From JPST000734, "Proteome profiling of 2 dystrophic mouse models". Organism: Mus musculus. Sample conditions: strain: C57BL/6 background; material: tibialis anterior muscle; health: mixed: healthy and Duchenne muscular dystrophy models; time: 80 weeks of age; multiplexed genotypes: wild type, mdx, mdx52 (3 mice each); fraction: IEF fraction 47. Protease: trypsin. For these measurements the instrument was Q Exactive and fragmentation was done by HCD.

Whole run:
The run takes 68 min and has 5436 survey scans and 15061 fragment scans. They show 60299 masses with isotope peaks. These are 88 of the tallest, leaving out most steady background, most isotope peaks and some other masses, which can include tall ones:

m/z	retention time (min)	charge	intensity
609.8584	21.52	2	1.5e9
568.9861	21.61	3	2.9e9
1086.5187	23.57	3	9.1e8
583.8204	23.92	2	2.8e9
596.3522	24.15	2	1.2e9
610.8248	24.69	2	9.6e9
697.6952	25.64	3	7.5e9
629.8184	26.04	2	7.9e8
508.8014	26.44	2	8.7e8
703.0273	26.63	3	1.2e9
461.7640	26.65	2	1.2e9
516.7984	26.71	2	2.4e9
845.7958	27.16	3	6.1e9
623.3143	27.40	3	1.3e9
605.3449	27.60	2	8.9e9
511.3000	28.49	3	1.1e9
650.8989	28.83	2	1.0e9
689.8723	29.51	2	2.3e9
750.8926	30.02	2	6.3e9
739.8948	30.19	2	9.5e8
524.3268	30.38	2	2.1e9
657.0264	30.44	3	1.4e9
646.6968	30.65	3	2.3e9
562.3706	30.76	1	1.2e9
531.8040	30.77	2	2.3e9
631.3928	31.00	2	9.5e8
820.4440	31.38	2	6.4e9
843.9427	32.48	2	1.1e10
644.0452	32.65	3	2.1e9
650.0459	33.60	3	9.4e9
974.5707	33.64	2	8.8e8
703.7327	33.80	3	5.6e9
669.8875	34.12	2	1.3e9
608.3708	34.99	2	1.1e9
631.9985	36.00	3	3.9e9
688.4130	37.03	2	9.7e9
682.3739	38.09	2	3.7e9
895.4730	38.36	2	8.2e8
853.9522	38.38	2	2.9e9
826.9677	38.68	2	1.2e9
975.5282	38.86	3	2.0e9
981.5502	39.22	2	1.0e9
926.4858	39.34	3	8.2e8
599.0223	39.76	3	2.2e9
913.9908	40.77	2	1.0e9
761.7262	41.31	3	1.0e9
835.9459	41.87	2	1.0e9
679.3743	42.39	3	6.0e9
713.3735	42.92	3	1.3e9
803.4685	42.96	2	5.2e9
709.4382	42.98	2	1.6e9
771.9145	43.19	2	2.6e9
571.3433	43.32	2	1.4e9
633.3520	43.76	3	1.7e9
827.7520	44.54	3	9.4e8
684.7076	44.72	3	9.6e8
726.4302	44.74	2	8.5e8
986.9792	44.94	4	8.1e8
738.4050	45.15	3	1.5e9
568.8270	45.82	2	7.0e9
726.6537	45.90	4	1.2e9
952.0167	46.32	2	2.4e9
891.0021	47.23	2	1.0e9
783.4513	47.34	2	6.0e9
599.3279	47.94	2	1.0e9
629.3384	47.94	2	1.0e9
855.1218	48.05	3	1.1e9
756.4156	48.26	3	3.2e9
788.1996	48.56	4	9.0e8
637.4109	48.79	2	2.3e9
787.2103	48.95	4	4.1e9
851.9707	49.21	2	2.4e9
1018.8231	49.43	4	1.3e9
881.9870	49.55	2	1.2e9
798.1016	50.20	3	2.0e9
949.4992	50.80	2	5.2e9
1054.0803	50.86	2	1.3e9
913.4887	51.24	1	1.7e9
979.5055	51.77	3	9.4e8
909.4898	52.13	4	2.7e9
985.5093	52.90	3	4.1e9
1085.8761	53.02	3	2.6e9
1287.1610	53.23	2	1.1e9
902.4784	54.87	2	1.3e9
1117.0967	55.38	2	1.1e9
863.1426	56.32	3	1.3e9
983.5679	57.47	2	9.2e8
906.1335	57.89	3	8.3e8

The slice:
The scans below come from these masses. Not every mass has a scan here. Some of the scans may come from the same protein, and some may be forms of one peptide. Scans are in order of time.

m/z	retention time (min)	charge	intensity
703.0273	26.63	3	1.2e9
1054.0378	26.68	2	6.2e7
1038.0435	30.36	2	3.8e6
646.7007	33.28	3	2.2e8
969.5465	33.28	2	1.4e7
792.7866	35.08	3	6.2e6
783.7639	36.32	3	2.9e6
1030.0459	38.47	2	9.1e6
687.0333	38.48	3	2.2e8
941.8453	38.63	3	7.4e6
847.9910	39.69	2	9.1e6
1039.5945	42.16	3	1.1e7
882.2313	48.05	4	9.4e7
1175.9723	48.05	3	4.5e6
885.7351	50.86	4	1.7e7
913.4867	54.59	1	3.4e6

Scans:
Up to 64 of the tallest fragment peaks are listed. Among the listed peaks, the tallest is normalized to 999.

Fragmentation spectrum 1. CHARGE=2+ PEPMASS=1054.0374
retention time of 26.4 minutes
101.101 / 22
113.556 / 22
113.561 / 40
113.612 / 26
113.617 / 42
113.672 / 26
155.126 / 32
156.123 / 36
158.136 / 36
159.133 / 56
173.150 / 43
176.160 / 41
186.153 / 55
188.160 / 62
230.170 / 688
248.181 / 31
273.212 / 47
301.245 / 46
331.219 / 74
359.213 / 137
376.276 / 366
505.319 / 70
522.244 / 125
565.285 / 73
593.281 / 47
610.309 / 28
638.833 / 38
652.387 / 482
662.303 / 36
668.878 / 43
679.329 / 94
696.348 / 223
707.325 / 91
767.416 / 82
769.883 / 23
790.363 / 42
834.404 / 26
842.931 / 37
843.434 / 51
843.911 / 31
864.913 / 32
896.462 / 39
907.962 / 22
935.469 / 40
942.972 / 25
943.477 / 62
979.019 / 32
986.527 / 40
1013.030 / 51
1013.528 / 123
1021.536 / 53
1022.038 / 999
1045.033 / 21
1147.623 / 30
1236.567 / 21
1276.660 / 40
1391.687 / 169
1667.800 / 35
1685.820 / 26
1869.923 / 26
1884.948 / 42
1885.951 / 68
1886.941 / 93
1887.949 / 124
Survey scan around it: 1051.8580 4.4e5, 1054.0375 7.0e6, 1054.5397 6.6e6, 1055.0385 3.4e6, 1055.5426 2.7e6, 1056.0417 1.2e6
ID: [TMT6plex]-EM[Dioxidation]ANM[Oxidation]K[TMT6plex]EDFEK[TMT6plex]
How sure: 0.90
Marked peaks:
230.170 → intact tag
331.219 → a1
359.213 → b1
376.276 → y1
505.319 → y2
522.244 → b2
565.285 → a3
593.281 → b3
652.387 → y3
679.329 → a4
707.325 → b4
767.416 → y4
790.363 → b5-64
896.462 → y5
1022.038 → p-64^2
1045.033 → p-18^2
1147.623 → b6-64
1276.660 → b7-64
1391.687 → b8-64
1667.800 → b10-64

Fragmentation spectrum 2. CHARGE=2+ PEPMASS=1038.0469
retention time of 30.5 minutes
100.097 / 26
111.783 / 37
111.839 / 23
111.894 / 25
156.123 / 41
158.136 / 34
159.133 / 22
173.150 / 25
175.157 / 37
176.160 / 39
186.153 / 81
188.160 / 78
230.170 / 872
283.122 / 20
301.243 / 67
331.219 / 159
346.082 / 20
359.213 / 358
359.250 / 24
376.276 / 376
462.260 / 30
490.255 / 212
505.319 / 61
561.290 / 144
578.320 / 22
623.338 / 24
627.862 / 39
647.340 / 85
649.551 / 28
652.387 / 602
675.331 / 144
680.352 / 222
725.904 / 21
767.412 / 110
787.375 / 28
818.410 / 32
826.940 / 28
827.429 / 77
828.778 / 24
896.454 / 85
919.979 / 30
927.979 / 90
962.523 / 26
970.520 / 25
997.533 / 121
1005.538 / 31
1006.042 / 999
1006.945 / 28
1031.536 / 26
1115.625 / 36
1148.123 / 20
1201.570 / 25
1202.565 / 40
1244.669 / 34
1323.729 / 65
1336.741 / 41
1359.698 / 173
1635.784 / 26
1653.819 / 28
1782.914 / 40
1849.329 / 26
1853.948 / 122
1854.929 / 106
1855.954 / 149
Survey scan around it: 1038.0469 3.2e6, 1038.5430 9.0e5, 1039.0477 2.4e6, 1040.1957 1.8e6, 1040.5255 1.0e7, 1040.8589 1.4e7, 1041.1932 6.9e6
Against scan 1, the neutral mass is about 31.98 Da lighter. The peaks in common include scan 1's b1, y1, y2, y3, y4 and y5. Shifted by that mass: scan 1's b2 to 490.255, b3 to 561.290, b4 to 675.331.
ID: [TMT6plex]-EMANM[Oxidation]K[TMT6plex]EDFEK[TMT6plex]
How sure: 0.99
Marked peaks:
230.170 → intact tag
331.219 → a1
359.213 → b1
359.250 → y1-17
376.276 → y1
462.260 → a2
490.255 → b2
505.319 → y2
561.290 → b3
647.340 → a4
652.387 → y3
675.331 → b4
767.412 → y4
896.454 → y5
1006.042 → p-64^2
1115.625 → b6-64
1244.669 → b7-64
1359.698 → b8-64

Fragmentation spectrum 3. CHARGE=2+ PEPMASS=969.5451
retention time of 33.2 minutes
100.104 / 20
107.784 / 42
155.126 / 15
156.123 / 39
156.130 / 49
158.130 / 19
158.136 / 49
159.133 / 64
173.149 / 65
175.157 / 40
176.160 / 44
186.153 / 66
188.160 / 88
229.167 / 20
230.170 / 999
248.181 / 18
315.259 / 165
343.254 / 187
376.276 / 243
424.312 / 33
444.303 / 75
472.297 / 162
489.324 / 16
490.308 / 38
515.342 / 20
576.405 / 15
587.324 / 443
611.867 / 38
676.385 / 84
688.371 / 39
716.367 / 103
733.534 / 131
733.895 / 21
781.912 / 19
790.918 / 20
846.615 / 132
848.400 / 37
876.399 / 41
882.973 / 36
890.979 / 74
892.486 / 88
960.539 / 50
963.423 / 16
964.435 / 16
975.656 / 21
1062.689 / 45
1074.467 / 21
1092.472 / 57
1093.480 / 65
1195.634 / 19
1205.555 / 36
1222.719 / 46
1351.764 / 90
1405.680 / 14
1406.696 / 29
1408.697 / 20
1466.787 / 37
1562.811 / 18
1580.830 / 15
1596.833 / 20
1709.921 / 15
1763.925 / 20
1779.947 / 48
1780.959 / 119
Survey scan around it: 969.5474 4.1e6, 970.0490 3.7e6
ID: [TMT6plex]-LEDEC[Carbamidomethyl]SELK[TMT6plex]K[TMT6plex]
How sure: 0.99
Marked peaks:
230.170 → intact tag
315.259 → a1
343.254 → b1
376.276 → y1
444.303 → a2
472.297 → b2
587.324 → b3
611.867 → y6^2
676.385 → y7^2
688.371 → a4
716.367 → b4
733.534 → y2
733.895 → y8^2
781.912 → b9^2
846.615 → y3
848.400 → a5
876.399 → b5
960.539 → p-18^2
963.423 → b6
964.435 → b6 M+1
975.656 → y4
1062.689 → y5
1074.467 → b7-18
1092.472 → b7
1093.480 → b7 M+1
1205.555 → b8
1222.719 → y6
1351.764 → y7
1466.787 → y8
1562.811 → b9

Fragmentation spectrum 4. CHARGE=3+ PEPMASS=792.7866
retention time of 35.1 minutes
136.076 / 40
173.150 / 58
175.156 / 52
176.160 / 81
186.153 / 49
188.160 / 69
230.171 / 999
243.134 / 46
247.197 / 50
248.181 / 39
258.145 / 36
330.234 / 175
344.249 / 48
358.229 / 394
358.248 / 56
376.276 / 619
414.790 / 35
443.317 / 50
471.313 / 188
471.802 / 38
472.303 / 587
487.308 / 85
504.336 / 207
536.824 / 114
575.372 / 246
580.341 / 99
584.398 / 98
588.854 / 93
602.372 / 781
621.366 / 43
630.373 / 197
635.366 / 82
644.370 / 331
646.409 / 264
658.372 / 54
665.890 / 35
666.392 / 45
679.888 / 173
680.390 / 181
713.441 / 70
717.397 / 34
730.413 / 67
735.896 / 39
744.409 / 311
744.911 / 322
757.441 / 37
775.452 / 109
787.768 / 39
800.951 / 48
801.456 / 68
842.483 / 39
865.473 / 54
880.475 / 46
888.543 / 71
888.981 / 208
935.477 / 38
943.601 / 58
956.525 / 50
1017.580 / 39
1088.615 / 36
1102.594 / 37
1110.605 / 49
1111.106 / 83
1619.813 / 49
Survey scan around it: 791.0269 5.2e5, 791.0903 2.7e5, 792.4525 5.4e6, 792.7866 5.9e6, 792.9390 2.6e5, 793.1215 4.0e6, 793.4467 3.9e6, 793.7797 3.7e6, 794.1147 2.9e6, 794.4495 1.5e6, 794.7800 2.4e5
ID: [TMT6plex]-QK[TMT6plex]LDESQAELEAAQK[TMT6plex] at M+1
How sure: 0.99
Marked peaks:
230.171 → intact tag
243.134 → internal EL
330.234 → a1
358.229 → b1
358.248 → b2^2
376.276 → y1
414.790 → b3^2
472.303 → b4^2
487.308 → y2-17
504.336 → y2
536.824 → b5^2
575.372 → y3
580.341 → b6^2
635.366 → b7-18^2
644.370 → b7^2
646.409 → y4
679.888 → b8^2
680.390 → b8^2 M+1
735.896 → b9-17^2
744.409 → b9^2
744.911 → b9^2 M+1
757.441 → y5-18
775.452 → y5
800.951 → b10^2
801.456 → b10^2 M+1
865.473 → b11^2
888.543 → y6
943.601 → b4
1017.580 → y7
1088.615 → y8

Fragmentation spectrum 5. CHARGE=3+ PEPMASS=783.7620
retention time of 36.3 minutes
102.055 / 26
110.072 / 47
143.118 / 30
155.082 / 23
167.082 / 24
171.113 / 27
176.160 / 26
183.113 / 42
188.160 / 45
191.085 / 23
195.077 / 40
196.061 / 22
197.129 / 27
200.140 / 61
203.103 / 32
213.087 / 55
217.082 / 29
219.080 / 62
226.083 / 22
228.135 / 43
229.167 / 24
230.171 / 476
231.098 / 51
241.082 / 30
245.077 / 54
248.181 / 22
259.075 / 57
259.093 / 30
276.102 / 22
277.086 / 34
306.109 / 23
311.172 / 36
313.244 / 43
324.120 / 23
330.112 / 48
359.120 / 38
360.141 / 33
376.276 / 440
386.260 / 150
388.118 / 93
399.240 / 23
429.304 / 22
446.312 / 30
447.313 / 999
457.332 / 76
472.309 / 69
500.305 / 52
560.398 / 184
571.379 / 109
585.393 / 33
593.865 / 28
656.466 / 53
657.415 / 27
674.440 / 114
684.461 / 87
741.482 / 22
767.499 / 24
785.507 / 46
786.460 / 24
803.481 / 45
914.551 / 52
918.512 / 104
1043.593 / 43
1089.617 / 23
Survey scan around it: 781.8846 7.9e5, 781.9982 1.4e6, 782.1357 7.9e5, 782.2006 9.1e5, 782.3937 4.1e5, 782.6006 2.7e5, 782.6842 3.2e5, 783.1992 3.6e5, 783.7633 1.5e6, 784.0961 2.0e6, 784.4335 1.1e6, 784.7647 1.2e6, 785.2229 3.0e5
ID: VK[TMT6plex]NLTEEM[Oxidation]AGLDENIAK[TMT6plex]
How sure: 0.99
Marked peaks:
102.055 → E immonium
143.118 → internal GL-28
171.113 → internal GL
191.085 → internal M[Oxidation]A-28
200.140 → internal NL-28
203.103 → internal TE-28
213.087 → internal TE-18
217.082 → internal DE-28
219.080 → internal M[Oxidation]A
228.135 → internal NL
229.167 → b2^2
230.171 → intact tag
231.098 → internal TE
241.082 → internal EE-18
245.077 → internal DE
259.075 → internal EM[Oxidation]-18
259.093 → internal EE
276.102 → internal M[Oxidation]AG
277.086 → internal EM[Oxidation]
359.120 → internal DEN
360.141 → internal TEE
376.276 → y1
429.304 → y2-18
447.313 → y2
457.332 → b2
472.309 → internal K[TMT6plex]N
560.398 → y3
571.379 → b3
585.393 → internal K[TMT6plex]NL
656.466 → a4
657.415 → y4-17
674.440 → y4
684.461 → b4
767.499 → b5-18
785.507 → b5
786.460 → y5-17
803.481 → y5
914.551 → b6
918.512 → y6
1043.593 → b7

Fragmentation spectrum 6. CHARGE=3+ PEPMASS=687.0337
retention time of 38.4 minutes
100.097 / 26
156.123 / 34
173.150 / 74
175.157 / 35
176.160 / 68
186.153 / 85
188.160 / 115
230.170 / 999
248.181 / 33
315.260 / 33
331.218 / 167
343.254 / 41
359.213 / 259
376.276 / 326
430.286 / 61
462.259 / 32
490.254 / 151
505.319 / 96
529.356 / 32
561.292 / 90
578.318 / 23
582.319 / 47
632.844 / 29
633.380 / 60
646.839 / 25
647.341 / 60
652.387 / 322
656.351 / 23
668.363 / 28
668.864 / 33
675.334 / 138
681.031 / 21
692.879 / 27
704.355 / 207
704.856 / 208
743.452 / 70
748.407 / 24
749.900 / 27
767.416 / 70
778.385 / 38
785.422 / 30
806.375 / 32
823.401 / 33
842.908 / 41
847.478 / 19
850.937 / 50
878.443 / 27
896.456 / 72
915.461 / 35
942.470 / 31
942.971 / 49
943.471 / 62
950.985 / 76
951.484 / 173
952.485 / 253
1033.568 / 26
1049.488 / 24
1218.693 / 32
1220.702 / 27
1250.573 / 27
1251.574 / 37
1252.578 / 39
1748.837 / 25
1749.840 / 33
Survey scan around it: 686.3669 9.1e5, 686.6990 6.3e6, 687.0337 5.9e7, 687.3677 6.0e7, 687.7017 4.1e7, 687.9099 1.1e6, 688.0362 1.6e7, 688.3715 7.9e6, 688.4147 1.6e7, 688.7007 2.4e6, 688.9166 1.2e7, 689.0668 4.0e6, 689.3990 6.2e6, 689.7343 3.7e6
Relative to scan 2, the neutral mass is about 16.00 Da lighter. The peaks in common include that scan's b2, b3, b4, y1, y2, y3, y4 and y5.
ID: [TMT6plex]-EMANMK[TMT6plex]EDFEK[TMT6plex]
How sure: 0.99
Marked peaks:
230.170 → intact tag
331.218 → a1
359.213 → b1
376.276 → y1
462.259 → a2
490.254 → b2
505.319 → y2
561.292 → b3
582.319 → b6^2
646.839 → b7^2
647.341 → a4
652.387 → y3
675.334 → b4
681.031 → p-18^3
692.879 → y7^2
704.355 → b8^2
704.856 → b8^2 M+1
749.900 → y8^2
767.416 → y4
785.422 → y9^2
806.375 → b5
850.937 → y10^2
878.443 → y5-18
896.456 → y5

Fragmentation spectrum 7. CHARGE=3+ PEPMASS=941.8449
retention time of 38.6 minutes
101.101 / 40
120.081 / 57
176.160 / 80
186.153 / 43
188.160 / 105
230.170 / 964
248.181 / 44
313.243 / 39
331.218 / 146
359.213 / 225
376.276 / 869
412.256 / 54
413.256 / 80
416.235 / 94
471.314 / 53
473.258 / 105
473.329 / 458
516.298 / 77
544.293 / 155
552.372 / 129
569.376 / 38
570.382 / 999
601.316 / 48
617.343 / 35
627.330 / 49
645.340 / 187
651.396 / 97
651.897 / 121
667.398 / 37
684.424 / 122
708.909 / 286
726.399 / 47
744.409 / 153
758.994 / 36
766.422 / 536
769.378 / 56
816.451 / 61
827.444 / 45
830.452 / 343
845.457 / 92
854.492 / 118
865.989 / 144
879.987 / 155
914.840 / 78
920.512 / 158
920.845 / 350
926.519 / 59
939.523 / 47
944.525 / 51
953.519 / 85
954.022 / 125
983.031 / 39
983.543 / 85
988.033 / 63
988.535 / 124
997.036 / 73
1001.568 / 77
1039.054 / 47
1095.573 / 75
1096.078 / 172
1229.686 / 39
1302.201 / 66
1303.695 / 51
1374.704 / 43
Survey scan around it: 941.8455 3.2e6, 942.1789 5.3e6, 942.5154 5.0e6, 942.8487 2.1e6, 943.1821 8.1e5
ID: [TMT6plex]-EGGATVTVK[TMT6plex]DDQVFSM[Oxidation]NPPK[TMT6plex]
How sure: 0.99
Marked peaks:
120.081 → F immonium
230.170 → intact tag
331.218 → a1
359.213 → b1
376.276 → y1
416.235 → b2
473.258 → b3
473.329 → y2
516.298 → a4
544.293 → b4
552.372 → y3-18
570.382 → y3
617.343 → a5
627.330 → b5-18
645.340 → b5
651.396 → b9^2
651.897 → b9^2 M+1
667.398 → y4-17
684.424 → y4
708.909 → b10^2
726.399 → b6-18
744.409 → b6
766.422 → b11^2
827.444 → b7-18
830.452 → b12^2
845.457 → b7
854.492 → y6-64
879.987 → b13^2
920.512 → p-64^3
920.845 → p-64^3 M+1
926.519 → b8-18
944.525 → b8
953.519 → b14^2
954.022 → b14^2 M+1
988.033 → b15-18^2
988.535 → b15-18^2 M+1
997.036 → b15^2
1001.568 → y7-64

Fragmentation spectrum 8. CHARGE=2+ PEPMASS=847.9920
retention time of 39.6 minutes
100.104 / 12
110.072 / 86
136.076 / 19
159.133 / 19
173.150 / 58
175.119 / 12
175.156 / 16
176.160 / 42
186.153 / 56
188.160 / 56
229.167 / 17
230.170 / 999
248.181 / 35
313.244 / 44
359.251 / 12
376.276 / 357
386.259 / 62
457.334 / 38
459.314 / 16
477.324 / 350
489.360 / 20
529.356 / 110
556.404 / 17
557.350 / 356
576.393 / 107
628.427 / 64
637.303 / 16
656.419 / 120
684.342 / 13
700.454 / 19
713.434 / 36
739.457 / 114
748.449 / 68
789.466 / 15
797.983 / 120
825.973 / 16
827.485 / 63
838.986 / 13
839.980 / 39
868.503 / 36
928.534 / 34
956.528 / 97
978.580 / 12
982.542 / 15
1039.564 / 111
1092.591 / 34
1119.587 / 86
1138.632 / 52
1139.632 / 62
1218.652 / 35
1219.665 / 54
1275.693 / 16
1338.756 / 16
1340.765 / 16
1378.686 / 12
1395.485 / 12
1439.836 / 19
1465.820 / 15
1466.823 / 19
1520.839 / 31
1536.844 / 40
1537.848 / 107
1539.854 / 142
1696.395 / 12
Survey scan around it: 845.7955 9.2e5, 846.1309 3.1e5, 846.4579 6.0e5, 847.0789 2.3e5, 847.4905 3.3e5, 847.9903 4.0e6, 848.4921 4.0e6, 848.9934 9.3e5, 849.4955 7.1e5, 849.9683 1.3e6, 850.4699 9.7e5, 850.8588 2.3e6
ID: [TMT6plex]-VK[Succinyl]VGNEYVTK[TMT6plex]
How sure: 0.90
Marked peaks:
136.076 → Y immonium
230.170 → intact tag
359.251 → y1-17
376.276 → y1
459.314 → y2-18
477.324 → y2
529.356 → a2
557.350 → b2
576.393 → y3
628.427 → a3
656.419 → b3
713.434 → b4
739.457 → y4
827.485 → b5
838.986 → p-18^2
868.503 → y5
928.534 → a6
956.528 → b6
982.542 → y6
1039.564 → y7
1119.587 → b7
1138.632 → y8
1139.632 → y8 M+1
1218.652 → b8

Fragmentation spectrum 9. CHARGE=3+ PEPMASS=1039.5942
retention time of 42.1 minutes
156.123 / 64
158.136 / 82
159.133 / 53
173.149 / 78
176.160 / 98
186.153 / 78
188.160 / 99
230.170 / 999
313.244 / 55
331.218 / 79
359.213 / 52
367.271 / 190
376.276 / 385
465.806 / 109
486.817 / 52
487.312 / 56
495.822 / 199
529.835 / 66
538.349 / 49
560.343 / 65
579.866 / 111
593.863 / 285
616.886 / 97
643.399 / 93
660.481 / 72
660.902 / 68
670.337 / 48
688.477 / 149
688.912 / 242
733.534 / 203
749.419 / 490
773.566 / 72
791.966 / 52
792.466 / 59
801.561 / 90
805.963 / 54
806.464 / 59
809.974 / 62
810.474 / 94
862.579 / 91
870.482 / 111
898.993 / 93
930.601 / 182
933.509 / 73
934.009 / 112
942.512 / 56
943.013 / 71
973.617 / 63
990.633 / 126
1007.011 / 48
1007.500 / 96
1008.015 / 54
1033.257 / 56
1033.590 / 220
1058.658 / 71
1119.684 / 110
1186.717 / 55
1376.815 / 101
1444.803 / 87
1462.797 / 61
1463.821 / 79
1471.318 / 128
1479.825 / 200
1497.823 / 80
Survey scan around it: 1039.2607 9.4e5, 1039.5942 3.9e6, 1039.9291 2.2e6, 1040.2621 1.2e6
ID: not identified

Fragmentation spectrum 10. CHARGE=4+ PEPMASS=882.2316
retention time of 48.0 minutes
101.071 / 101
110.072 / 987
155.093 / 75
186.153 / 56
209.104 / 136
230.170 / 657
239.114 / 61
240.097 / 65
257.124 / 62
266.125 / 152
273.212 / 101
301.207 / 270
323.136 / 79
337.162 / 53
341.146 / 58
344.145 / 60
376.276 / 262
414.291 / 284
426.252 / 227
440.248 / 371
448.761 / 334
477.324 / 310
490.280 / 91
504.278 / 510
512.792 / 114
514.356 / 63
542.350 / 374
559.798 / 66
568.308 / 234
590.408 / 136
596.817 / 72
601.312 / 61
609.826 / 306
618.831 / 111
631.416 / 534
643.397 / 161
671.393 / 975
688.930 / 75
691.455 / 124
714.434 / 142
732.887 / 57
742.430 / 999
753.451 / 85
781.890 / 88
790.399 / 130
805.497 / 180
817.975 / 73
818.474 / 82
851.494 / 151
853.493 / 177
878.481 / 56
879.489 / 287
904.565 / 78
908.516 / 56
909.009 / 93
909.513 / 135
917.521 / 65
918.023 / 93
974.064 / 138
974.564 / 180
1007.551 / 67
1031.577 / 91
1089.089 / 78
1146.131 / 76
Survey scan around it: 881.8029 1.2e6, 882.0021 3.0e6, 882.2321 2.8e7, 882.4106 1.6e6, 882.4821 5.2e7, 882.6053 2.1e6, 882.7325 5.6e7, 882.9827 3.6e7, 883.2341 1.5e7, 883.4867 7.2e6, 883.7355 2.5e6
ID: [TMT6plex]-ALQEAHQQTLDDLQAEEDK[TMT6plex]VNTLTK[TMT6plex]
How sure: 0.99
Marked peaks:
101.071 → Q immonium
110.072 → H immonium
209.104 → internal AH
230.170 → intact tag
257.124 → internal QQ
266.125 → internal HQ
273.212 → a1
301.207 → b1
337.162 → internal AHQ
344.145 → internal LDD
376.276 → y1
414.291 → b2
440.248 → b6^2
477.324 → y2
504.278 → b7^2
514.356 → a3
542.350 → b3
559.798 → b8-17^2
568.308 → b8^2
590.408 → y3
609.826 → b9-18^2
618.831 → b9^2
631.416 → y7^2
643.397 → a4
671.393 → b4
688.930 → y8^2
691.455 → y4
714.434 → a5
732.887 → b11^2
742.430 → b5
753.451 → y9^2
781.890 → b12-17^2
790.399 → b12^2
805.497 → y5
817.975 → y10^2
818.474 → y10^2 M+1
851.494 → a6
853.493 → y11^2
879.489 → b6
904.565 → y6
908.516 → y12-18^2
909.009 → y12-17^2
909.513 → y12-17^2 M+1
917.521 → y12^2
918.023 → y12^2 M+1
974.064 → y13^2
974.564 → y13^2 M+1
1007.551 → b7
1031.577 → y14^2
1089.089 → y15^2

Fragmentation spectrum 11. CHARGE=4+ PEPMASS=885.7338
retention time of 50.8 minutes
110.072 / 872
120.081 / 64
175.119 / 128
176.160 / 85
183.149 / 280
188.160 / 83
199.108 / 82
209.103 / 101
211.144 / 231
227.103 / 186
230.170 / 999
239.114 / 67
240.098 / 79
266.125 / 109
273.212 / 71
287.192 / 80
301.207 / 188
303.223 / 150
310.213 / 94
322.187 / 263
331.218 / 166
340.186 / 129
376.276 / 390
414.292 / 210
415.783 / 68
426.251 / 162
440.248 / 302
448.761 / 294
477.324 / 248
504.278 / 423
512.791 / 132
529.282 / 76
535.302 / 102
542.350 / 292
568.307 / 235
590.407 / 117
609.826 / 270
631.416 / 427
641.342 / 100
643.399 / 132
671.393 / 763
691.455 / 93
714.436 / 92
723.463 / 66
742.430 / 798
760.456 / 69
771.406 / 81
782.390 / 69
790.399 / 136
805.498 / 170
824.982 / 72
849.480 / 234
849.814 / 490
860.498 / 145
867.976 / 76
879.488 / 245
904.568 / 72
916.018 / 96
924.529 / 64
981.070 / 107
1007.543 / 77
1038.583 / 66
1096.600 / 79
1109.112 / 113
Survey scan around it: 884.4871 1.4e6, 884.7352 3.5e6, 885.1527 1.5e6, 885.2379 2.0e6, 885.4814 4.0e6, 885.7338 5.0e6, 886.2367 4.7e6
Compared with scan 10, the neutral mass is about 14.01 Da heavier. Recurring here: that scan's b12^2, y1, y2, y3, y4, y5, y6 and y7^2. Shifted by that mass, divided by the ion's charge: that scan's y9^2 to 760.456, y10^2 to 824.982, y11^2 to 860.498, y12^2 to 924.529, y13^2 to 981.070.
ID: [TMT6plex]-ALQEAHQQTLDDLQAEE[Methyl]DK[TMT6plex]VNTLTK[TMT6plex]
How sure: 0.60
Alternatives: [TMT6plex]-ALQEAHQQTLDDLQAEED[Methyl]K[TMT6plex]VNTLTK[TMT6plex] (0.20); [TMT6plex]-ALQEAHQQTLDDLQAE[Methyl]EDK[TMT6plex]VNTLTK[TMT6plex] (0.10)
Marked peaks, taking the likeliest candidate:
110.072 → H immonium
209.103 → internal AH
230.170 → intact tag
266.125 → internal HQ
273.212 → a1
287.192 → y3-17^2
301.207 → b1
376.276 → y1
414.292 → b2
440.248 → b6^2
477.324 → y2
504.278 → b7^2
542.350 → b3
568.307 → b8^2
590.407 → y3
609.826 → b9-18^2
631.416 → y7^2
643.399 → a4
671.393 → b4
691.455 → y4
714.436 → a5
742.430 → b5
760.456 → y9^2
790.399 → b12^2
805.498 → y5
824.982 → y10^2
860.498 → y11^2
879.488 → b6
904.568 → y6
916.018 → y12-17^2
924.529 → y12^2
981.070 → y13^2
1007.543 → b7
1038.583 → y14^2

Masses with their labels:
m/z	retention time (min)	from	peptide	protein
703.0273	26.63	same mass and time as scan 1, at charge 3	[TMT6plex]-EM[Dioxidation]ANM[Oxidation]K[TMT6plex]EDFEK[TMT6plex]	Myh4
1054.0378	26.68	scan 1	[TMT6plex]-EM[Dioxidation]ANM[Oxidation]K[TMT6plex]EDFEK[TMT6plex]	Myh4
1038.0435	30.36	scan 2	[TMT6plex]-EMANM[Oxidation]K[TMT6plex]EDFEK[TMT6plex]	Myh4
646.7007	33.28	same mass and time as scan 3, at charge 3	[TMT6plex]-LEDEC[Carbamidomethyl]SELK[TMT6plex]K[TMT6plex]	Myh4 (or a close relative)
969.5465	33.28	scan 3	[TMT6plex]-LEDEC[Carbamidomethyl]SELK[TMT6plex]K[TMT6plex]	Myh4 (or a close relative)
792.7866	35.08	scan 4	[TMT6plex]-QK[TMT6plex]LDESQAELEAAQK[TMT6plex] at M+1	a variant or close relative of Myh4
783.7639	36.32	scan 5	VK[TMT6plex]NLTEEM[Oxidation]AGLDENIAK[TMT6plex]	Myh4 (or a close relative)
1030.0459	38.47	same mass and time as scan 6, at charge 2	[TMT6plex]-EMANMK[TMT6plex]EDFEK[TMT6plex]	Myh4
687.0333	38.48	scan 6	[TMT6plex]-EMANMK[TMT6plex]EDFEK[TMT6plex]	Myh4
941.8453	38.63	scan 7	[TMT6plex]-EGGATVTVK[TMT6plex]DDQVFSM[Oxidation]NPPK[TMT6plex]	Myh4
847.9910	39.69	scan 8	[TMT6plex]-VK[Succinyl]VGNEYVTK[TMT6plex]	Myh4 (or a close relative)
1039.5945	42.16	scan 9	unknown	-
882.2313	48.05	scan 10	[TMT6plex]-ALQEAHQQTLDDLQAEEDK[TMT6plex]VNTLTK[TMT6plex]	Myh4 (or a close relative)
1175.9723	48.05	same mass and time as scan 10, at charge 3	[TMT6plex]-ALQEAHQQTLDDLQAEEDK[TMT6plex]VNTLTK[TMT6plex]	Myh4 (or a close relative)
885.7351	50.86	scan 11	[TMT6plex]-ALQEAHQQTLDDLQAEE[Methyl]DK[TMT6plex]VNTLTK[TMT6plex] (site uncertain)	Myh4 (or a close relative)
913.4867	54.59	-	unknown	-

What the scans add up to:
- Scans 1, 2, 3, 4, 5, 6, 7, 8, 10 and 11: 7 peptides of Myosin-4 (Myh4, Q5SX39) or of its close relatives.